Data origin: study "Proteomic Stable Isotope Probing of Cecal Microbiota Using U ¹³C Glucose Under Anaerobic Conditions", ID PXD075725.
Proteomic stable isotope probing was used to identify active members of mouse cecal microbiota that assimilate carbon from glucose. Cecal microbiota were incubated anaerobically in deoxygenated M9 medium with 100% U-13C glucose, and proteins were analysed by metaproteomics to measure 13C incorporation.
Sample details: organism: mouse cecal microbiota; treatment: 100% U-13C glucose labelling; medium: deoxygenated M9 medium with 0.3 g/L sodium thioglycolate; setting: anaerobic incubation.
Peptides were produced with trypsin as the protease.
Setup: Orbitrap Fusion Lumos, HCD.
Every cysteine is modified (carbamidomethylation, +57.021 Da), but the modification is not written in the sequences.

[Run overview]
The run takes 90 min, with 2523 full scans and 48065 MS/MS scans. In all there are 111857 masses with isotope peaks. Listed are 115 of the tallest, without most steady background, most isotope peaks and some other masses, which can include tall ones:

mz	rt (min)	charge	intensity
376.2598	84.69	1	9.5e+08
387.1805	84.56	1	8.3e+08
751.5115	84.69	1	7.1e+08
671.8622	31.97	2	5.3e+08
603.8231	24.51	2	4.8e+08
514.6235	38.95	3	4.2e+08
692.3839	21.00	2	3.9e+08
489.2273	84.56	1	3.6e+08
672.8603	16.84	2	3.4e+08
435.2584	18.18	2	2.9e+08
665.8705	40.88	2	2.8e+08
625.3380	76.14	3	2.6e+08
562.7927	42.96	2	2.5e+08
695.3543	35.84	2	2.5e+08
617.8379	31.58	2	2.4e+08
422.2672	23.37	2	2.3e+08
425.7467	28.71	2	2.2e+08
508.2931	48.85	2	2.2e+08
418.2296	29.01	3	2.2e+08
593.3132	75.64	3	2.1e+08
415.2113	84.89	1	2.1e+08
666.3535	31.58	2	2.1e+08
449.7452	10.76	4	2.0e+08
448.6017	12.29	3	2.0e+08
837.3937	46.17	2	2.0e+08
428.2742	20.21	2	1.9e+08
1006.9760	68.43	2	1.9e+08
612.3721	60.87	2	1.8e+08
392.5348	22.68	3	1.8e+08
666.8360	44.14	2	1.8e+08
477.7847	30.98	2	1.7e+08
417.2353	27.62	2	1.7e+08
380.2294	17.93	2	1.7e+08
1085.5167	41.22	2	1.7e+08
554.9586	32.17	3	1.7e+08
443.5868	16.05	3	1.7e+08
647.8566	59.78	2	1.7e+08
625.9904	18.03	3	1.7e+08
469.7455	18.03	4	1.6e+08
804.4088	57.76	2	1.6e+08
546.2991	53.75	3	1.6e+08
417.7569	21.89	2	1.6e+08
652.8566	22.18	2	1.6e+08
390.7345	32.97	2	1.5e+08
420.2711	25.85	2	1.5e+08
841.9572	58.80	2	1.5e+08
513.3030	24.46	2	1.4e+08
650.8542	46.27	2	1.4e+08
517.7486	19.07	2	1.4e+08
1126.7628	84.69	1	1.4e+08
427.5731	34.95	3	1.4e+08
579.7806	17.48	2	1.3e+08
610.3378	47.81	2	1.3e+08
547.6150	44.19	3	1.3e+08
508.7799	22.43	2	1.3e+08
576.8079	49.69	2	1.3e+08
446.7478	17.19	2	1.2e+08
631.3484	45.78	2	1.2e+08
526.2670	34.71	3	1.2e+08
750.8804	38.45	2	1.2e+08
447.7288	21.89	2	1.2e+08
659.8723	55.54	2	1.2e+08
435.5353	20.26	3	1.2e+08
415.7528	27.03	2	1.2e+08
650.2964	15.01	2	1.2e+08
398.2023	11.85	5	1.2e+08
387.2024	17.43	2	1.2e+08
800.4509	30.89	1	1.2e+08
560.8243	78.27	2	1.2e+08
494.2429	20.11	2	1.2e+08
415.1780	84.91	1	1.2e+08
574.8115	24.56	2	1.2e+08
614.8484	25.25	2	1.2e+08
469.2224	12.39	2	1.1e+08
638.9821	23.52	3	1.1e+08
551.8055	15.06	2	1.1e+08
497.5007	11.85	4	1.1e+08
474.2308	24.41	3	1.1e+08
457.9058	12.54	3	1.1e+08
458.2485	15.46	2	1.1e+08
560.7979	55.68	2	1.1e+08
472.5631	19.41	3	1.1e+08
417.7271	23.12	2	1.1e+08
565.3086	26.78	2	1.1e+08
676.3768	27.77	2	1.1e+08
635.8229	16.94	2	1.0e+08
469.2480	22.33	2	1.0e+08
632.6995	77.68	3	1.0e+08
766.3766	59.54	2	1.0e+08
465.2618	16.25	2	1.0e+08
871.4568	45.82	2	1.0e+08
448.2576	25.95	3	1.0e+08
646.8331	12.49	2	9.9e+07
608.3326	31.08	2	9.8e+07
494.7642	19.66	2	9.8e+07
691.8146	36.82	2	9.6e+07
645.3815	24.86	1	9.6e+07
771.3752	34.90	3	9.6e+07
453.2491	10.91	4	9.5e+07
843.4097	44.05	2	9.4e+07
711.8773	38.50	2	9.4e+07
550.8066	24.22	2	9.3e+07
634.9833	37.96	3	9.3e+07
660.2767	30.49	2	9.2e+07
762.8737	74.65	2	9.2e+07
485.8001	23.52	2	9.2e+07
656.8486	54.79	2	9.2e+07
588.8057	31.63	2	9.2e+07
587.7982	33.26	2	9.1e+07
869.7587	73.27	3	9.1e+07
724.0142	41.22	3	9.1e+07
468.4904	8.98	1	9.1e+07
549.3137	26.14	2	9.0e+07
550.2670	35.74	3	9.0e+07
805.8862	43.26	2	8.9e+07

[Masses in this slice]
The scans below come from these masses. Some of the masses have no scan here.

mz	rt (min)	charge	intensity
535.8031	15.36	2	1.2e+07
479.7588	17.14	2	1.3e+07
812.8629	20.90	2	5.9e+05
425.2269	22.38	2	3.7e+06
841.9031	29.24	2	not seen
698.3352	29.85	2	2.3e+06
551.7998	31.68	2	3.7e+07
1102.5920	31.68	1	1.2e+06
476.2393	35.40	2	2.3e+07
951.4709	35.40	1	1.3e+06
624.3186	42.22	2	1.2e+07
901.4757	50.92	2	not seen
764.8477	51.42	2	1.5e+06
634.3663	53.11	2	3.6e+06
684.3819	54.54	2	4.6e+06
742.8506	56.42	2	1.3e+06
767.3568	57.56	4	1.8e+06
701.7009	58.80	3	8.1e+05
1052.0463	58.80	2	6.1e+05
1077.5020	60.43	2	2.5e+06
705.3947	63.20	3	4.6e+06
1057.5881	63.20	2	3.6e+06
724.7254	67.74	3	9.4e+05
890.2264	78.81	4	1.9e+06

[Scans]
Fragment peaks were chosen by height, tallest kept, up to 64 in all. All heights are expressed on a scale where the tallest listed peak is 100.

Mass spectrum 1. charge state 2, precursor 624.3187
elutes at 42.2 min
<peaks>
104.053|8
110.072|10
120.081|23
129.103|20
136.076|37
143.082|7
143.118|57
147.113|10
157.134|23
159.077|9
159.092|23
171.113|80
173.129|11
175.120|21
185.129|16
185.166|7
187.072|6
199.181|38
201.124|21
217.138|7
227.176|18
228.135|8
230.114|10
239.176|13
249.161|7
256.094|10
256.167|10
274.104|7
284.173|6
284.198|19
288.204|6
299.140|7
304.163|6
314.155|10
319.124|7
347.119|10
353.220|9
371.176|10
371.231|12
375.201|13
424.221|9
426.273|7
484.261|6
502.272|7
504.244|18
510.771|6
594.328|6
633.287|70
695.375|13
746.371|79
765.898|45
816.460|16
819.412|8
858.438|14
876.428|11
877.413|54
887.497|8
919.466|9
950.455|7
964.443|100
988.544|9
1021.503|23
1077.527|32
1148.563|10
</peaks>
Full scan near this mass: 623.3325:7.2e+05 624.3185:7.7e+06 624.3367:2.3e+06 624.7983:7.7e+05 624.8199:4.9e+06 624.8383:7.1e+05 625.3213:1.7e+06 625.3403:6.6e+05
Candidate: VALSMIEEAER, almost certain, 99%
Ion assignments: 104.053 Imm-M | 143.118 a2 | 157.134 int AL-28 | 171.113 b2 | 173.129 int LS-28 | 175.120 y1 | 185.129 int AL | 201.124 int LS | 284.198 b3 | 304.163 y2 | 353.220 b4-18 | 371.231 b4 | 375.201 y3 | 484.261 b5-18 | 502.272 b5 | 504.244 y4 | 633.287 y5 | 746.371 y6 | 877.413 y7 | 964.443 y8 | 1077.527 y9 | 1148.563 y10
Probable co-eluting peptide: ILYYTGINYK/2 at m/z 624.34, with 147.113 y1 | 227.176 b2 | 424.221 y3 | 594.328 y5 | 695.375 y6 | 858.438 y7 | 1021.503 y8

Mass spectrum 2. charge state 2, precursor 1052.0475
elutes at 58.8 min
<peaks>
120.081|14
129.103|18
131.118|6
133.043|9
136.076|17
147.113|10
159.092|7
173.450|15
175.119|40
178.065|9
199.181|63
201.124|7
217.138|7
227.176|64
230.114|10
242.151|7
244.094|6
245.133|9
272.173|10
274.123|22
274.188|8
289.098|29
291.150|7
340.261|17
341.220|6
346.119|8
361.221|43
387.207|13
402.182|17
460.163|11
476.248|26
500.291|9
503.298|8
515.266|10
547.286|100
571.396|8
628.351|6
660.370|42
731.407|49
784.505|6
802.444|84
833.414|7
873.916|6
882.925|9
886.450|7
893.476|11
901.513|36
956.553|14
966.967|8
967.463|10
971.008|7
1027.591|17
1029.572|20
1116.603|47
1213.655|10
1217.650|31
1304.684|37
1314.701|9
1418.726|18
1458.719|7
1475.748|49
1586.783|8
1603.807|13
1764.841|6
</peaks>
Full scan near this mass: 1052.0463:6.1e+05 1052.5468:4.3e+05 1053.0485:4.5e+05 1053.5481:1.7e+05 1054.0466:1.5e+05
Candidate: LIICQGNSTSQVAAIADSVR, almost certain, 99%
Ion assignments: 133.043 Imm-C(cam) | 175.119 y1 | 199.181 a2 | 227.176 b2 | 242.151 int VAA | 274.123 int IC | 274.188 y2 | 289.098 int CQ | 340.261 b3 | 346.119 int CQG | 361.221 y3 | 387.207 int IIC | 402.182 int ICQ | 460.163 int CQGN | 476.248 y4 | 500.291 b4 | 515.266 int IICQ | 547.286 y5 | 628.351 b5 | 660.370 y6 | 731.407 y7 | 802.444 y8 | 873.916 y17-17^2 | 886.450 b8 | 901.513 y9 | 1029.572 y10 | 1116.603 y11 | 1217.650 y12 | 1304.684 y13 | 1418.726 y14 | 1458.719 y15-17 | 1475.748 y15 | 1586.783 y16-17 | 1603.807 y16

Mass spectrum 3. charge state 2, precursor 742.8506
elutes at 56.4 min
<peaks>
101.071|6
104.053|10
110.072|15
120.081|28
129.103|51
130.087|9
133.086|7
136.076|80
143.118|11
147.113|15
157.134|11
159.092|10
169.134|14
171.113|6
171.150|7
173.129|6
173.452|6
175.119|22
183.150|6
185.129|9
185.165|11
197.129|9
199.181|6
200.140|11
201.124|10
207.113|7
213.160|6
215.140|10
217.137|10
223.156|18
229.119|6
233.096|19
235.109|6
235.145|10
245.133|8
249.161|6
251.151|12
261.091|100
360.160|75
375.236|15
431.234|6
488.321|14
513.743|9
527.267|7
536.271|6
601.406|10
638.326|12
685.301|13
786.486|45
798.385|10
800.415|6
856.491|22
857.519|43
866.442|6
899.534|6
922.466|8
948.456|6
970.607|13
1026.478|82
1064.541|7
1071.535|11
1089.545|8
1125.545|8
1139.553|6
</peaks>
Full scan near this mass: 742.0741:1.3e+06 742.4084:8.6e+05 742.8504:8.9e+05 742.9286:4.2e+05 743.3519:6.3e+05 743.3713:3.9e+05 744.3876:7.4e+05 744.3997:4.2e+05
Candidate: MEVVPMICGSSFK, almost certain, 99%
Ion assignments: 104.053 Imm-M | 120.081 Imm-F | 129.103 y1-18 | 130.087 y1-17 | 147.113 y1 | 233.096 a2 | 261.091 b2 | 360.160 b3 | 513.743 y9^2 | 685.301 y6 | 798.385 y7 | 800.415 b7 | 1026.478 y9 | 1125.545 y10
Probable co-eluting peptide: KVITDAGDSTTYLAGQIITVR/3 at m/z 741.41, with 175.119 y1 | 375.236 y3 | 488.321 y4 | 601.406 y5 | 786.486 y7 | 857.519 y8 | 970.607 y9 | 1089.545 b11

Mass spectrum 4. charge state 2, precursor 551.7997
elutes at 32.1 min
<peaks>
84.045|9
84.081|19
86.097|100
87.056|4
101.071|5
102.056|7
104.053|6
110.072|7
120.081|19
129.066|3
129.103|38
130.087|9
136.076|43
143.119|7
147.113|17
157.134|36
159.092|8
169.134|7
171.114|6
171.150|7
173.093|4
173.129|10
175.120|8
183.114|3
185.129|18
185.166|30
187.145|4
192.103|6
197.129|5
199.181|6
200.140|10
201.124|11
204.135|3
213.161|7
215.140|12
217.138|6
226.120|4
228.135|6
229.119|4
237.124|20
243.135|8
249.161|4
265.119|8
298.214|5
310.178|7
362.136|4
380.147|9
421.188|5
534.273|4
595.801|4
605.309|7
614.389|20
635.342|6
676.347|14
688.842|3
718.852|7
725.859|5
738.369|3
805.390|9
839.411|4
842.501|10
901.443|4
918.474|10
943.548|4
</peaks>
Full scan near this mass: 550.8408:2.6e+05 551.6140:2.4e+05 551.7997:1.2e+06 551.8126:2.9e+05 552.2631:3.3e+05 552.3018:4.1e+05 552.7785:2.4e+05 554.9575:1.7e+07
Candidate: AILEAALNCK, almost certain, 99%
Ion assignments: 84.045 Imm-E-18 | 84.081 Imm-K-17 | 86.097 Imm-L/I | 87.056 Imm-N | 102.056 Imm-E | 129.103 y1-18 | 130.087 y1-17 | 147.113 y1 | 157.134 a2 | 185.129 b2 | 298.214 b3 | 421.188 y3 | 534.273 y4 | 605.309 y5 | 676.347 y6 | 805.390 y7 | 901.443 y8-17 | 918.474 y8

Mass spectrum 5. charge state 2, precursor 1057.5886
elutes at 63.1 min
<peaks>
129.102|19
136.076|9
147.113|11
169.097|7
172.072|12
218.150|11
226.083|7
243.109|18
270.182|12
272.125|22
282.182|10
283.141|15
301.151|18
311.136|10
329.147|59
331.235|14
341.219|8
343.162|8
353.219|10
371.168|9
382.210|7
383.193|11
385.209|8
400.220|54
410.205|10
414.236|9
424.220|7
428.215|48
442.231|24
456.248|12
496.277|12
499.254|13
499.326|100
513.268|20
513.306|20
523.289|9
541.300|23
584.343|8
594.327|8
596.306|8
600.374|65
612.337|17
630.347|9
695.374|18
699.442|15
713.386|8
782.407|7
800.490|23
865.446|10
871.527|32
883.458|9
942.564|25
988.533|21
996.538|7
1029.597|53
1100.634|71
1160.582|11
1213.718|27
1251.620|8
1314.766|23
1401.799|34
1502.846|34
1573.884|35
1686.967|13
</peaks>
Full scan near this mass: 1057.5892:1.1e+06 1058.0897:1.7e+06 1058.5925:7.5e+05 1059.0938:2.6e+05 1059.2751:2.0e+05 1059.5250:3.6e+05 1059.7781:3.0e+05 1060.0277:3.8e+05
Candidate: VGDGVIATSTLASAATVTPALAK, almost certain, 99%
Ion assignments: 129.102 a2 | 147.113 y1 | 169.097 int PA | 218.150 y2 | 270.182 int GVI | 272.125 b3 | 282.182 int PAL | 301.151 a4 | 311.136 b4-18 | 329.147 b4 | 331.235 y3 | 341.219 int GVIA | 353.219 int PALA | 385.209 int DGVI | 400.220 a5 | 410.205 b5-18 | 428.215 b5 | 499.326 y5 | 513.306 a6 | 523.289 b6-18 | 541.300 b6 | 584.343 a7 | 594.327 b7-18 | 600.374 y6 | 612.337 b7 | 695.374 b8-18 | 699.442 y7 | 713.386 b8 | 782.407 b9-18 | 800.490 y8 | 871.527 y9 | 883.458 b10-18 | 942.564 y10 | 996.538 b11-18 | 1029.597 y11 | 1100.634 y12 | 1213.718 y13 | 1314.766 y14 | 1401.799 y15 | 1502.846 y16 | 1573.884 y17 | 1686.967 y18

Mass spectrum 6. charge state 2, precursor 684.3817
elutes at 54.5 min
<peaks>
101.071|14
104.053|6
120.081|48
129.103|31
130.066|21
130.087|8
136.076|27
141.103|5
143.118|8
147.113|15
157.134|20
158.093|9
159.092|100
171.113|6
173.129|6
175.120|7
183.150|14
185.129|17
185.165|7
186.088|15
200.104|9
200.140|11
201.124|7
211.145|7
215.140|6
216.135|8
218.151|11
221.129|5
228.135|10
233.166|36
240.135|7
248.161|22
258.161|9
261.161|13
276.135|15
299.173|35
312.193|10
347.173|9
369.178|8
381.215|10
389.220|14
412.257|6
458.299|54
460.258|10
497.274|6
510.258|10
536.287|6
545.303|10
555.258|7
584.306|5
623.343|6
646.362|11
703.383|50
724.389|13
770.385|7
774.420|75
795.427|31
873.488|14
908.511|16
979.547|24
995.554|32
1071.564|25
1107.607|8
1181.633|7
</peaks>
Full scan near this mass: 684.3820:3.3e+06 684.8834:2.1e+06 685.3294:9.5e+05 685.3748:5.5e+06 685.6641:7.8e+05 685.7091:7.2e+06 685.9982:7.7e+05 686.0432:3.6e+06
Candidate: IFQAIATIEYAK, almost certain, 99%
Ion assignments: 101.071 Imm-Q | 120.081 Imm-F | 129.103 y1-18 | 130.087 y1-17 | 136.076 Imm-Y | 147.113 y1 | 200.140 y2-18 | 201.124 y2-17 | 218.151 y2 | 233.166 a2 | 261.161 b2 | 347.173 int FQA | 381.215 y3 | 389.220 b3 | 460.258 b4 | 510.258 y4 | 545.303 y10-18^2 | 623.343 y5 | 724.389 y6 | 795.427 y7 | 908.511 y8 | 979.547 y9 | 1107.607 y10

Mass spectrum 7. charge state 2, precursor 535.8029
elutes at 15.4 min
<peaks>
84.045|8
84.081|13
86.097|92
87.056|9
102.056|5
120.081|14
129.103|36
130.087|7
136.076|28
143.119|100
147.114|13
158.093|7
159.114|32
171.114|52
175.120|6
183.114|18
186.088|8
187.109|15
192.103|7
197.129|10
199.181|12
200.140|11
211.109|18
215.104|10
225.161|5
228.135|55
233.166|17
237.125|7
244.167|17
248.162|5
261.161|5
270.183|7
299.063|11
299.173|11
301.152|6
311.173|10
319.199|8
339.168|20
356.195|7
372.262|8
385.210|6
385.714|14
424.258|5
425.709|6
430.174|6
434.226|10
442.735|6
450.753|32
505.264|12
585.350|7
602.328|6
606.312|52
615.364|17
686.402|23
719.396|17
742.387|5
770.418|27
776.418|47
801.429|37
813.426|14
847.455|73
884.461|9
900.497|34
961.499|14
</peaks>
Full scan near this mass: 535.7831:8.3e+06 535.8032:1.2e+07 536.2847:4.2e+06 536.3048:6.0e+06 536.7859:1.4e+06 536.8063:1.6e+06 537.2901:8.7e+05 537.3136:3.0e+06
Candidate: AVVDAGWKPK, almost certain, 99%
Ion assignments: 84.081 Imm-K-17 | 129.103 y1-18 | 130.087 y1-17 | 143.119 a2 | 147.114 y1 | 171.114 b2 | 244.167 y2 | 270.183 b3 | 372.262 y3 | 385.210 b4 | 430.174 int DAGW | 450.753 y8^2 | 615.364 y5 | 686.402 y6 | 801.429 y7 | 900.497 y8
Probable co-eluting peptide: SVNPADIQAR/2 at m/z 535.78, with 175.120 y1 | 187.109 b2 | 301.152 b3 | 602.328 y5 | 770.418 y7 | 884.461 y8

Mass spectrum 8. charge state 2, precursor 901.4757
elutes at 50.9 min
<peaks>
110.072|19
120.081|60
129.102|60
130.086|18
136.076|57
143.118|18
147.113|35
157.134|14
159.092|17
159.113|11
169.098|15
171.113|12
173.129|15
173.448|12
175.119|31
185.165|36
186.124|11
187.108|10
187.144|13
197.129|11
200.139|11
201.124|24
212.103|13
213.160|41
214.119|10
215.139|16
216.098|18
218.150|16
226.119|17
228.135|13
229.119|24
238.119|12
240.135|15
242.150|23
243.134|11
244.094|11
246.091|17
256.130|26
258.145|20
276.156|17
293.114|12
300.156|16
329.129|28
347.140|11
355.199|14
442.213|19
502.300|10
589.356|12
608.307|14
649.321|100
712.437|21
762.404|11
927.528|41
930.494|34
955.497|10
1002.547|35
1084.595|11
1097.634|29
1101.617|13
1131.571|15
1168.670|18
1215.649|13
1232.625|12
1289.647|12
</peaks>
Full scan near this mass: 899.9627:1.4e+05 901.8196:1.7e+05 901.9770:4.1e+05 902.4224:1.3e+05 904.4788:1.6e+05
Candidate: GVFSNEAGLGSAPIAAAAAK, highly likely, 90%
Ion assignments: 120.081 Imm-F | 129.102 a2 | 130.086 y1-17 | 147.113 y1 | 200.139 y2-18 | 201.124 y2-17 | 214.119 int AAA | 216.098 int GSA | 218.150 y2 | 228.135 int GLG | 238.119 int SAP-18 | 240.135 int LGS-18 | 242.150 int AGL | 256.130 int SAP | 258.145 int LGS | 502.300 y6 | 712.437 y8 | 927.528 y11 | 1097.634 y13 | 1168.670 y14
Probable co-eluting peptide: IVVEASASNPALPFEEK/2 at m/z 900.97, with 213.160 b2 | 276.156 y2 | 649.321 y5 | 762.404 y6 | 930.494 y8 | 1131.571 y10 | 1289.647 y12

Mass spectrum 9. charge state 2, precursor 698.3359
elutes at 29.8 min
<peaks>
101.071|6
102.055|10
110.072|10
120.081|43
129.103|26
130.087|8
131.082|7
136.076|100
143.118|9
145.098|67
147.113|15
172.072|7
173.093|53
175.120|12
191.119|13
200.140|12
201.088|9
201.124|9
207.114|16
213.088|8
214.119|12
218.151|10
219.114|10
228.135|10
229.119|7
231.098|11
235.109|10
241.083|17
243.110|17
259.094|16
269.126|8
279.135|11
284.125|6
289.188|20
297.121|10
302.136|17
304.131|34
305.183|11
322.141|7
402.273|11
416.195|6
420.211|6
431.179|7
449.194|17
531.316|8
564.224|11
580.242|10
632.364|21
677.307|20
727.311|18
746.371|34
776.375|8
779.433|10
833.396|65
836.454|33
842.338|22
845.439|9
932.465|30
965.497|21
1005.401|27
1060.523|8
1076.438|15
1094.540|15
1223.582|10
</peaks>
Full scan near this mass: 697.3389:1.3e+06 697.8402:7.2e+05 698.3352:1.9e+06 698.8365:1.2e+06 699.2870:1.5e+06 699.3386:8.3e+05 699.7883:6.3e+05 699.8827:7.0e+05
Candidate: TAEEEGFTEIAAK, more likely than not, 75%
Ion assignments: 102.055 Imm-E | 120.081 Imm-F | 129.103 y1-18 | 130.087 y1-17 | 145.098 a2 | 147.113 y1 | 173.093 b2 | 200.140 y2-18 | 201.124 y2-17 | 218.151 y2 | 284.125 b3-18 | 289.188 y3 | 302.136 b3 | 402.273 y4 | 431.179 b4 | 531.316 y5 | 632.364 y6 | 779.433 y7 | 836.454 y8 | 965.497 y9 | 1094.540 y10 | 1223.582 y11

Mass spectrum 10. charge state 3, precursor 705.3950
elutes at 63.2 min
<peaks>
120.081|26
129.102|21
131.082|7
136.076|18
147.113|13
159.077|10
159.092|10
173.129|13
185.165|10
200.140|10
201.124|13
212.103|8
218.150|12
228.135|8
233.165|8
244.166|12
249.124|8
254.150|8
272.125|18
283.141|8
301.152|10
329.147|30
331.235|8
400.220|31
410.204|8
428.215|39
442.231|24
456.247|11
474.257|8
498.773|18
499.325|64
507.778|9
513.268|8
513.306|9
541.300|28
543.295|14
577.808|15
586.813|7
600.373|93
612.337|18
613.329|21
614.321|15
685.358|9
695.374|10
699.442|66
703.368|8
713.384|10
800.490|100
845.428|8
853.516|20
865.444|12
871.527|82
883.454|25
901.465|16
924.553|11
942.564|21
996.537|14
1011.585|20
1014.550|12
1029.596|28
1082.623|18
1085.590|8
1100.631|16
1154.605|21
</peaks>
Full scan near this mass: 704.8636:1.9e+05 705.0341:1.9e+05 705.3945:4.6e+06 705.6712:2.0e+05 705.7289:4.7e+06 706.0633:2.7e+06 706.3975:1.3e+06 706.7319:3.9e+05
Same neutral mass as scan 5, at another charge and at about the same time. Recurring here: that scan's y5, y6, y7, y8, y9, y10, y11 and y12.
Candidate: VGDGVIATSTLASAATVTPALAK, almost certain, 99%
Ion assignments: 129.102 a2 | 131.082 int AS-28 | 147.113 y1 | 159.077 int AS | 200.140 y2-18 | 201.124 y2-17 | 218.150 y2 | 272.125 b3 | 301.152 a4 | 329.147 b4 | 331.235 y3 | 400.220 a5 | 410.204 b5-18 | 428.215 b5 | 499.325 y5 | 513.306 a6 | 541.300 b6 | 600.373 y6 | 612.337 b7 | 695.374 b8-18 | 699.442 y7 | 713.384 b8 | 800.490 y8 | 853.516 y9-18 | 871.527 y9 | 883.454 b10-18 | 901.465 b10 | 924.553 y10-18 | 942.564 y10 | 996.537 b11-18 | 1011.585 y11-18 | 1014.550 b11 | 1029.596 y11 | 1082.623 y12-18 | 1085.590 b12 | 1100.631 y12 | 1154.605 b13-18

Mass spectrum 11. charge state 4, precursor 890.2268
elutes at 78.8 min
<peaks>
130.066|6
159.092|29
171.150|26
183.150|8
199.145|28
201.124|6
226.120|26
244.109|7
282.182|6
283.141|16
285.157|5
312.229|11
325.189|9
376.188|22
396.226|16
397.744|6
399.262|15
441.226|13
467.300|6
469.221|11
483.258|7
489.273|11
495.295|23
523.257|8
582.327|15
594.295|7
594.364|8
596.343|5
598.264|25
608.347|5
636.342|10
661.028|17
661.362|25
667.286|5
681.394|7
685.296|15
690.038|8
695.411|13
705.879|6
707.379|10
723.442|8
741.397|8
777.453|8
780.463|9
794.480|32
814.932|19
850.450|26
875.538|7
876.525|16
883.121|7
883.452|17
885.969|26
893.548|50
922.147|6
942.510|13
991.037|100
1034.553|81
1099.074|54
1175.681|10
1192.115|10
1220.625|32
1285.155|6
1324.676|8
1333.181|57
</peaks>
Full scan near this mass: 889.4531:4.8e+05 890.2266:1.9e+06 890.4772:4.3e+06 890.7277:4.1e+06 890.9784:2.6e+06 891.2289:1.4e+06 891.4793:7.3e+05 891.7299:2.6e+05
Candidate: VVLSPINAVPQGWESPLAAFAATLAHEQEVTRR, almost certain, 99%
Ion assignments: 159.092 Imm-W | 171.150 a2 | 199.145 b2 | 201.124 int LS | 226.120 int PQ | 244.109 int GW | 282.182 int PLA | 283.141 int PQG | 285.157 int NAV | 312.229 b3 | 325.189 int PIN | 396.226 int PINA | 399.262 b4 | 469.221 int PQGW | 495.295 int PINAV | 598.264 int PQGWE | 661.028 y18^3 | 661.362 y18^3 M+1 | 685.296 int PQGWES | 690.038 y19^3 | 705.879 y12^2 | 723.442 b7 | 741.397 y13^2 | 777.453 b8-17 | 794.480 b8 | 814.932 y14^2 | 850.450 y15^2 | 875.538 b9-18 | 876.525 b9-17 | 885.969 y16^2 | 893.548 b9 | 922.147 y25^3 | 942.510 y17^2 | 991.037 y18^2 | 1034.553 y19^2 | 1099.074 y20^2 | 1175.681 b12 | 1192.115 y21^2 | 1220.625 y22^2 | 1324.676 y24-17^2 | 1333.181 y24^2

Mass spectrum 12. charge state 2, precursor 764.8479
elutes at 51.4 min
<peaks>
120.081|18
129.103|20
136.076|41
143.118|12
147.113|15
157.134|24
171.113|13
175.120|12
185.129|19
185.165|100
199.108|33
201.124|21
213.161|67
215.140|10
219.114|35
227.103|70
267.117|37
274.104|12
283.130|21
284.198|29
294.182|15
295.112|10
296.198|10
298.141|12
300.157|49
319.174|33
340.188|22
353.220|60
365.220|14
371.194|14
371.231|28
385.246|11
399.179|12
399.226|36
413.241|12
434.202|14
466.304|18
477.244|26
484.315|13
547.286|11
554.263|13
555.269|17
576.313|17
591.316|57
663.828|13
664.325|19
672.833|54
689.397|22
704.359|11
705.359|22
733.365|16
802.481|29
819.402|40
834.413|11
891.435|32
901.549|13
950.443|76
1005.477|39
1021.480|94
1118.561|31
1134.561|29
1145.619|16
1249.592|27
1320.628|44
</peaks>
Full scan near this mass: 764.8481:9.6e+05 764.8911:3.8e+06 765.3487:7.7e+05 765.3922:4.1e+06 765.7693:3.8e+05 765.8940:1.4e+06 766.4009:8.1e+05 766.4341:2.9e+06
Candidate: YMTTTYNVGVGHW, less likely, 35%
Ion assignments: 136.076 Imm-Y | 267.117 a2 | 295.112 b2 | 399.179 y3 | 555.269 y5

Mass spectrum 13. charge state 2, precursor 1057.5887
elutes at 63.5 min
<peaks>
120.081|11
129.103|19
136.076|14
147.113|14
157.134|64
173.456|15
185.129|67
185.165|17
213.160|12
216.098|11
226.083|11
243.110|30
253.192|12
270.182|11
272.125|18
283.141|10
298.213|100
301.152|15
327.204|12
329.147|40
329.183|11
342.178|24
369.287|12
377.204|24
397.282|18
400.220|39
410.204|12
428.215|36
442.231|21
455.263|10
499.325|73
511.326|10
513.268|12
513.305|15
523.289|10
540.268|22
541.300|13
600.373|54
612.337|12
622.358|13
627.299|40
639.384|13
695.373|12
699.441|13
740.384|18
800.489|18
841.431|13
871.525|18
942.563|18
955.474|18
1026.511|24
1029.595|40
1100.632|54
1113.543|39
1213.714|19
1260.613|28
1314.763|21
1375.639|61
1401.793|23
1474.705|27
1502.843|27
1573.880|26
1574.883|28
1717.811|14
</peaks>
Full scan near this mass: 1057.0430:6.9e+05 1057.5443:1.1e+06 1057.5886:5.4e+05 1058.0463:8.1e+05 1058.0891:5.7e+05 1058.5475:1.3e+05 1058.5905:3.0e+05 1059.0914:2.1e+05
Same precursor as scan 5 and at about the same time. Shared peaks include that scan's y10, y11, y12, y13, y14, y15, y16 and y17.
Candidate: VGDGVIATSTLASAATVTPALAK, almost certain, 99%
Ion assignments: 129.103 a2 | 147.113 y1 | 270.182 int GVI | 272.125 b3 | 301.152 a4 | 329.147 b4 | 400.220 a5 | 410.204 b5-18 | 428.215 b5 | 499.325 y5 | 513.305 a6 | 523.289 b6-18 | 541.300 b6 | 600.373 y6 | 612.337 b7 | 695.373 b8-18 | 699.441 y7 | 800.489 y8 | 871.525 y9 | 942.563 y10 | 1029.595 y11 | 1100.632 y12 | 1213.714 y13 | 1314.763 y14 | 1401.793 y15 | 1502.843 y16 | 1573.880 y17 | 1574.883 y17 M+1

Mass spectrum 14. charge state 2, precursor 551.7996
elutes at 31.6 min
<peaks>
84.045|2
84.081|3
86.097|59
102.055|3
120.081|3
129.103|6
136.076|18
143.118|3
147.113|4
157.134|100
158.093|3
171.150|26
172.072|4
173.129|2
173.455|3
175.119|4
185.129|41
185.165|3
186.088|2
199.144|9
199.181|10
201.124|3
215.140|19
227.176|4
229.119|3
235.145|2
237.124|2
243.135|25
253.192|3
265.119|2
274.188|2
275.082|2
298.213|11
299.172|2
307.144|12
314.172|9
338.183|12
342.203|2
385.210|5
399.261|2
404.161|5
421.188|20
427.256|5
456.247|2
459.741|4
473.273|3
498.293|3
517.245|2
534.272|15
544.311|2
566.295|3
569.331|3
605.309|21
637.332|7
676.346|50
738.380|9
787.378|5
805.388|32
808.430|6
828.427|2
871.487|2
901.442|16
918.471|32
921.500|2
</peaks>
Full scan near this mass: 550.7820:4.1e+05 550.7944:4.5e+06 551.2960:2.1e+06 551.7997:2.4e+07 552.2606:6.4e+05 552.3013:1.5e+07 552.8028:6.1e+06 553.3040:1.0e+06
Same precursor as scan 4 and at about the same time. The peaks in common include that scan's b3, y1, y3, y4, y5, y6, y7 and y8.
Candidate: AILEAALNCK, almost certain, 99%
Ion assignments: 84.045 Imm-E-18 | 84.081 Imm-K-17 | 86.097 Imm-L/I | 102.055 Imm-E | 129.103 y1-18 | 147.113 y1 | 157.134 a2 | 185.129 b2 | 199.181 int IL-28 | 215.140 int LE-28 | 227.176 int IL | 243.135 int LE | 275.082 int NC | 298.213 b3 | 299.172 int ALN | 307.144 y2 | 314.172 int LEA | 385.210 int LEAA | 399.261 a4 | 404.161 y3-17 | 421.188 y3 | 427.256 b4 | 459.741 y8^2 | 498.293 b5 | 517.245 y4-17 | 534.272 y4 | 569.331 b6 | 605.309 y5 | 676.346 y6 | 787.378 y7-18 | 805.388 y7 | 901.442 y8-17 | 918.471 y8

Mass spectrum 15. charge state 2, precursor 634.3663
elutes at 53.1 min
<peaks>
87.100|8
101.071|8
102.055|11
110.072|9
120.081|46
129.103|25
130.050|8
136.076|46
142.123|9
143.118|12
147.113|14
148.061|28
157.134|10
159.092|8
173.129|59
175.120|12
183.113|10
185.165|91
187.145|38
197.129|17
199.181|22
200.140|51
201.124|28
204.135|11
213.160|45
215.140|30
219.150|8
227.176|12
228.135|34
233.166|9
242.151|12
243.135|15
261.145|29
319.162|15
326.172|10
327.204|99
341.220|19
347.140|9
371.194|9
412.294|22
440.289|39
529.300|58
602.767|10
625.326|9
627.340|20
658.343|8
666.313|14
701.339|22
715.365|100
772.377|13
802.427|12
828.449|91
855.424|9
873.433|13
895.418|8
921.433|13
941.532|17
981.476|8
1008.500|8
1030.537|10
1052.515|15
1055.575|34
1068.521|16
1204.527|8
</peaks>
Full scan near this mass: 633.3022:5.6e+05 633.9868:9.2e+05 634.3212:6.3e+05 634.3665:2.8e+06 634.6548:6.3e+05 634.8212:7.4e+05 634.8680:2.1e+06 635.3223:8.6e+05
Candidate: VINILGEPIDGK, almost certain, 99%
Ion assignments: 102.055 Imm-E | 129.103 y1-18 | 147.113 y1 | 185.165 a2 | 199.181 int IL-28 | 200.140 int IN-28 | 204.135 y2 | 213.160 b2 | 227.176 int IL | 228.135 int IN | 319.162 y3 | 326.172 int PID | 327.204 b3 | 341.220 int INI | 412.294 a4 | 440.289 b4 | 529.300 y5 | 658.343 y6 | 715.365 y7 | 828.449 y8 | 941.532 y9 | 1055.575 y10

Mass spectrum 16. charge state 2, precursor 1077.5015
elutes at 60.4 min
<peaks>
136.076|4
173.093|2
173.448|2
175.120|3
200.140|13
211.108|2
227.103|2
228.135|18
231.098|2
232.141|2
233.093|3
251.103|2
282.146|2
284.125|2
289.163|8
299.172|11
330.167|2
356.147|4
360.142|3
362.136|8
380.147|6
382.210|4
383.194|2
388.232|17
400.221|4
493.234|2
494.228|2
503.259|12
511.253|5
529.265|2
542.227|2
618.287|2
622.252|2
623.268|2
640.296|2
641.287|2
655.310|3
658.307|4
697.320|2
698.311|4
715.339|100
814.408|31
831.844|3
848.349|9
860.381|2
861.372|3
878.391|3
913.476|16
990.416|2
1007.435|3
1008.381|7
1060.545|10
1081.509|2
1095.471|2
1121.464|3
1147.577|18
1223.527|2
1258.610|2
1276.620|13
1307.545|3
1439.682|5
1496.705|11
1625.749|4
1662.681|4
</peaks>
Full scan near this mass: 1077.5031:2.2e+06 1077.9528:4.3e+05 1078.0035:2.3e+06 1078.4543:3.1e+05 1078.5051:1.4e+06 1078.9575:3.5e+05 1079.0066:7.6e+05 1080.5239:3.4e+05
Candidate: TLANEEGYESFVVPDDVGGR, more likely than not, 75%
Ion assignments: 136.076 Imm-Y | 175.120 y1 | 232.141 y2 | 289.163 y3 | 299.172 int LAN | 362.136 int YES-18 | 380.147 int YES | 382.210 b4-18 | 383.194 b4-17 | 388.232 y4 | 400.221 b4 | 503.259 y5 | 511.253 b5-18 | 529.265 b5 | 618.287 y6 | 640.296 b6-18 | 658.307 b6 | 697.320 b7-18 | 814.408 y8 | 860.381 b8-18 | 861.372 b8-17 | 878.391 b8 | 913.476 y9 | 990.416 b9-17 | 1007.435 b9 | 1060.545 y10 | 1147.577 y11 | 1223.527 b11-18 | 1258.610 y12-18 | 1276.620 y12 | 1439.682 b13 | 1496.705 y14 | 1625.749 y15

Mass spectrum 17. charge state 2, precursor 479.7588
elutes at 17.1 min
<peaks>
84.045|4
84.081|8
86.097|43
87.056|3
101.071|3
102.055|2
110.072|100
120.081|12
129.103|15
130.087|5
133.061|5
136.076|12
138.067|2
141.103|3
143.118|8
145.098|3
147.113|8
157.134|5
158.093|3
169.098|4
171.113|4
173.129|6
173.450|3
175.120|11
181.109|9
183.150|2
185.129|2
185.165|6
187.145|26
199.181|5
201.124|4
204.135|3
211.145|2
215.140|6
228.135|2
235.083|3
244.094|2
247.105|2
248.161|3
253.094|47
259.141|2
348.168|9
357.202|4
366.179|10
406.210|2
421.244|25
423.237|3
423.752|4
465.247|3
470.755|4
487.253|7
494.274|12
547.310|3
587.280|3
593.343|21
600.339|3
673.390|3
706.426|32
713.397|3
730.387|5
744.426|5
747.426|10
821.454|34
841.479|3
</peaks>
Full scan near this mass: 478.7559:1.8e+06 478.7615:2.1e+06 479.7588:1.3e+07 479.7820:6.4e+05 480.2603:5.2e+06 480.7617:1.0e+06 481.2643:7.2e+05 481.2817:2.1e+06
Candidate: HDIVAFTR, almost certain, 99%
Ion assignments: 86.097 Imm-L/I | 110.072 Imm-H | 120.081 Imm-F | 143.118 int VA-28 | 158.093 y1-17 | 171.113 int VA | 175.120 y1 | 235.083 b2-18 | 253.094 b2 | 259.141 y2-17 | 348.168 b3-18 | 366.179 b3 | 406.210 y3-17 | 423.237 y3 | 465.247 b4 | 470.755 p-18^2 | 494.274 y4 | 593.343 y5 | 706.426 y6 | 821.454 y7

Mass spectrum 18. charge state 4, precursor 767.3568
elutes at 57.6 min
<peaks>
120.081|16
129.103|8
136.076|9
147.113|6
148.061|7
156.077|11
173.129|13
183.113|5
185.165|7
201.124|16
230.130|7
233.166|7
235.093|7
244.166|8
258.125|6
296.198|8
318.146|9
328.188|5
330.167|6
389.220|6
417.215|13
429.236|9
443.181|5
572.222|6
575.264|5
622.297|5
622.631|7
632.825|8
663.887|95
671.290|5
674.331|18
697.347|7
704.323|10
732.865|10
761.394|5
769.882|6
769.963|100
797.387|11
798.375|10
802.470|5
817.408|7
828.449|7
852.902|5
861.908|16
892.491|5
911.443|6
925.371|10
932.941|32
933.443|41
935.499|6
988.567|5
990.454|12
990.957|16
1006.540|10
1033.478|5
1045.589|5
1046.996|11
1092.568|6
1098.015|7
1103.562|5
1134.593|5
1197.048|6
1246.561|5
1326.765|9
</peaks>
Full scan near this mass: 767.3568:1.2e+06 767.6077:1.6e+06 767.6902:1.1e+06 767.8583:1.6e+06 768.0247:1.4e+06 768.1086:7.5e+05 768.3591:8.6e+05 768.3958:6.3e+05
Candidate: WAPGYVPTEDEVEEAETQAINTHGTGKH, highly likely, 90%
Ion assignments: 136.076 Imm-Y | 156.077 y1 | 230.130 a2 | 258.125 b2 | 318.146 int PGY | 417.215 int PGYV | 443.181 int PTED | 572.222 int PTEDE | 575.264 b5 | 632.825 y12^2 | 671.290 int PTEDEV | 674.331 b6 | 697.347 y13^2 | 732.865 y14^2 | 797.387 y15^2 | 798.375 y22^3 | 852.902 y16-18^2 | 861.908 y16^2 | 911.443 y17^2 | 1033.478 y19^2 | 1197.048 y22^2

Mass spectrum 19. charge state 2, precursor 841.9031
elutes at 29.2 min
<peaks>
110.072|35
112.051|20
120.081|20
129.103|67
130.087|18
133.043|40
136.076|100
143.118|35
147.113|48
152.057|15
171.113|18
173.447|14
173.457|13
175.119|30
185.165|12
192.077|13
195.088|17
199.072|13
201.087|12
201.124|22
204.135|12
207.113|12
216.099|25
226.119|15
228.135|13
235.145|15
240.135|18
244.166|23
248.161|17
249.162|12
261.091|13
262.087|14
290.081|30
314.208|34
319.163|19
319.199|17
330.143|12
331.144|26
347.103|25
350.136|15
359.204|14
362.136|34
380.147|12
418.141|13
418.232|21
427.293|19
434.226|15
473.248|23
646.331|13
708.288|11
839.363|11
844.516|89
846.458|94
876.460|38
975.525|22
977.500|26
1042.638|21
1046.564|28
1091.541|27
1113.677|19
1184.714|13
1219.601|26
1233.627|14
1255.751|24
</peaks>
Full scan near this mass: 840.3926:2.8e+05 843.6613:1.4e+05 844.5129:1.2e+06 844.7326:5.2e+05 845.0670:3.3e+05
Candidate: DTYADAAVWNEKATK, almost certain, 99%
Ion assignments: 129.103 y1-18 | 130.087 y1-17 | 136.076 Imm-Y | 147.113 y1 | 199.072 b2-18 | 248.161 y2 | 319.199 y3 | 350.136 int YAD | 362.136 b3-18 | 380.147 b3 | 708.288 b7 | 876.460 y7 | 975.525 y8 | 1046.564 y9

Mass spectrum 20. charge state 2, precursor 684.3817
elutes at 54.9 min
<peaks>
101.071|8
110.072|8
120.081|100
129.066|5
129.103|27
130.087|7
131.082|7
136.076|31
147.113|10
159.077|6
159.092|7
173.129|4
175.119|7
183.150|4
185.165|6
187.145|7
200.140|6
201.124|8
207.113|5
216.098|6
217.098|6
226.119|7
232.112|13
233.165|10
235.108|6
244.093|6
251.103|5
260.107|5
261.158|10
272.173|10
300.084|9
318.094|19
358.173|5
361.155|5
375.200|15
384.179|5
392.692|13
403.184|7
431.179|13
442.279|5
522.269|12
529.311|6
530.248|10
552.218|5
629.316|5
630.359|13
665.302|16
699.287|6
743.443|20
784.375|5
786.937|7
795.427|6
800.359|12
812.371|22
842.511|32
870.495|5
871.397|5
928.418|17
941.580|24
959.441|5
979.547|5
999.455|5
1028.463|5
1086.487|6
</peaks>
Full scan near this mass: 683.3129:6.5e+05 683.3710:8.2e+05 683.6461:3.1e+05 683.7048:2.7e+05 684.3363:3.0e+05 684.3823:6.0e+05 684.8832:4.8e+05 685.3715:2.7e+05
Same precursor as scan 6 and at about the same time. The peaks in common include that scan's b2, y1, y7 and y9.
Candidate: IFQAIATIEYAK, highly likely, 90%
Ion assignments: 101.071 Imm-Q | 120.081 Imm-F | 129.103 y1-18 | 130.087 y1-17 | 136.076 Imm-Y | 147.113 y1 | 200.140 y2-18 | 201.124 y2-17 | 233.165 a2 | 261.158 b2 | 795.427 y7 | 979.547 y9

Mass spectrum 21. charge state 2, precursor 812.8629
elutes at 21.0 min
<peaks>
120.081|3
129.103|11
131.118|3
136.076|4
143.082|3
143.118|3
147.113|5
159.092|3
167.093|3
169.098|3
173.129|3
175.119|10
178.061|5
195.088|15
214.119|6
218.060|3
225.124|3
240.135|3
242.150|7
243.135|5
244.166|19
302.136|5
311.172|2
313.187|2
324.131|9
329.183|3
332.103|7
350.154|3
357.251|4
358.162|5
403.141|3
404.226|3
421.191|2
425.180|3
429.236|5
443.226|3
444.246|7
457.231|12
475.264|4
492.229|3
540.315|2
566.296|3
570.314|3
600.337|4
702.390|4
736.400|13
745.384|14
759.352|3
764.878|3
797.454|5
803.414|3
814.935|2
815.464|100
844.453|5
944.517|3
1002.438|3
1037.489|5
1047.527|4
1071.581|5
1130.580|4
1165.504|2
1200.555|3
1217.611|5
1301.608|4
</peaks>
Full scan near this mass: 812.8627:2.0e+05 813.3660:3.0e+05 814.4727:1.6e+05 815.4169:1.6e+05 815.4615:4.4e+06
Candidate: GHETYGEDPYLTSR, highly likely, 90%
Ion assignments: 136.076 Imm-Y | 167.093 a2 | 175.119 y1 | 195.088 b2 | 324.131 b3 | 425.180 b4 | 736.400 y6 | 1037.489 y9 | 1200.555 y10 | 1301.608 y11

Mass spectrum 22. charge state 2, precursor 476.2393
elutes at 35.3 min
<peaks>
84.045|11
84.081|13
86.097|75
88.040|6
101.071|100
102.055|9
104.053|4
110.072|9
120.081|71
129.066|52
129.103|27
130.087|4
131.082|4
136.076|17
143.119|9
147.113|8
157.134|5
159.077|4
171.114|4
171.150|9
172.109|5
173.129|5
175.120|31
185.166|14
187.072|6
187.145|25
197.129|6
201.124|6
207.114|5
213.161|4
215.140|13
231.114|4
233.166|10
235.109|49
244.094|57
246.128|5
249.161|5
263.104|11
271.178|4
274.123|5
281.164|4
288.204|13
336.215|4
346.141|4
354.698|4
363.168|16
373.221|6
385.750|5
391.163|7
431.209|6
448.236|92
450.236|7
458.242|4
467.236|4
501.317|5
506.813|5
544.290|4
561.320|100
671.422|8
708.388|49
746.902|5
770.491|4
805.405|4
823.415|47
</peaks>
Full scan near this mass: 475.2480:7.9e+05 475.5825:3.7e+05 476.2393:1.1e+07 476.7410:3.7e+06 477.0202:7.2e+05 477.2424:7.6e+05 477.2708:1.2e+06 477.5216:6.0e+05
Candidate: GADFICIR, highly likely, 90%; GADFLCIR, less likely, 5%
Ion assignments for the first candidate: 86.097 Imm-L/I | 88.040 Imm-D | 101.071 a2 | 120.081 Imm-F | 129.066 b2 | 159.077 int AD-28 | 175.120 y1 | 187.072 int AD | 235.109 int DF-28 | 244.094 b3 | 246.128 int IC-28 | 263.104 int DF | 271.178 y2-17 | 274.123 int IC | 281.164 y4^2 | 288.204 y2 | 354.698 y5^2 | 363.168 a4 | 391.163 b4 | 431.209 y3-17 | 448.236 y3 | 467.236 p-18^2 | 544.290 y4-17 | 561.320 y4 | 708.388 y5 | 805.405 y6-18 | 823.415 y6

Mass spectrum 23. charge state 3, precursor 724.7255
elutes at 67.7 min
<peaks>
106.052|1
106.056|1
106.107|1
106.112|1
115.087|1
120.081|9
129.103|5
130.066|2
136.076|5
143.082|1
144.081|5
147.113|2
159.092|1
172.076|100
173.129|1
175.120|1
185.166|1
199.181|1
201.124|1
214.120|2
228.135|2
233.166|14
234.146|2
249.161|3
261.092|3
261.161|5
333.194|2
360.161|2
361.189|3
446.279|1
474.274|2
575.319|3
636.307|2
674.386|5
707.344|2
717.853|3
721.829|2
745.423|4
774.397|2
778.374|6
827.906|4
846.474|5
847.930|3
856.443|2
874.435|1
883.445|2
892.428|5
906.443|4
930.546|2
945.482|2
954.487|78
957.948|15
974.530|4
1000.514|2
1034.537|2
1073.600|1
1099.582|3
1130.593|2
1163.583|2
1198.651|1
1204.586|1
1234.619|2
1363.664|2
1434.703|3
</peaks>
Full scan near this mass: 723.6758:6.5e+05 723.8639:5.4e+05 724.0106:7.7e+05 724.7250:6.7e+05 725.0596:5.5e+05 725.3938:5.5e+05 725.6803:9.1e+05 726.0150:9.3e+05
Candidate: TKLGNNEVSGVVQTAVSEALR, highly likely, 90%
Ion assignments: 175.120 y1 | 575.319 y5 | 674.386 y6 | 745.423 y7 | 846.474 y8 | 974.530 y9 | 1000.514 b10 | 1073.600 y10 | 1099.582 b11 | 1198.651 b12

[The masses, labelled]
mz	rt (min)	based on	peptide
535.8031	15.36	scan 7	AVVDAGWKPK
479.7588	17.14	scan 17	HDIVAFTR
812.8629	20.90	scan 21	GHETYGEDPYLTSR
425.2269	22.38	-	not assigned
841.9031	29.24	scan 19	DTYADAAVWNEKATK
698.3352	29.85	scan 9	TAEEEGFTEIAAK (uncertain)
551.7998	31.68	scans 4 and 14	AILEAALNCK
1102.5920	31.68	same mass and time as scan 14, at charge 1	AILEAALNCK
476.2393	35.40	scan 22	GADFICIR
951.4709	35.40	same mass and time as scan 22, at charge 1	GADFICIR
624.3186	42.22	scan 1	VALSMIEEAER
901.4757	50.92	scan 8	GVFSNEAGLGSAPIAAAAAK
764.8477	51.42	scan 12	YMTTTYNVGVGHW (only a guess)
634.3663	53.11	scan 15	VINILGEPIDGK
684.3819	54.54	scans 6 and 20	IFQAIATIEYAK
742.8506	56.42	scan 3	MEVVPMICGSSFK
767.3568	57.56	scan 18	WAPGYVPTEDEVEEAETQAINTHGTGKH
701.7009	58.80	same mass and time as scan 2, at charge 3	LIICQGNSTSQVAAIADSVR
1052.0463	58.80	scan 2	LIICQGNSTSQVAAIADSVR
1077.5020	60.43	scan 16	TLANEEGYESFVVPDDVGGR (uncertain)
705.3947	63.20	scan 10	VGDGVIATSTLASAATVTPALAK
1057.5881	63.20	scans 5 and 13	VGDGVIATSTLASAATVTPALAK
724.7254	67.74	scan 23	TKLGNNEVSGVVQTAVSEALR
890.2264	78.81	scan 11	VVLSPINAVPQGWESPLAAFAATLAHEQEVTRR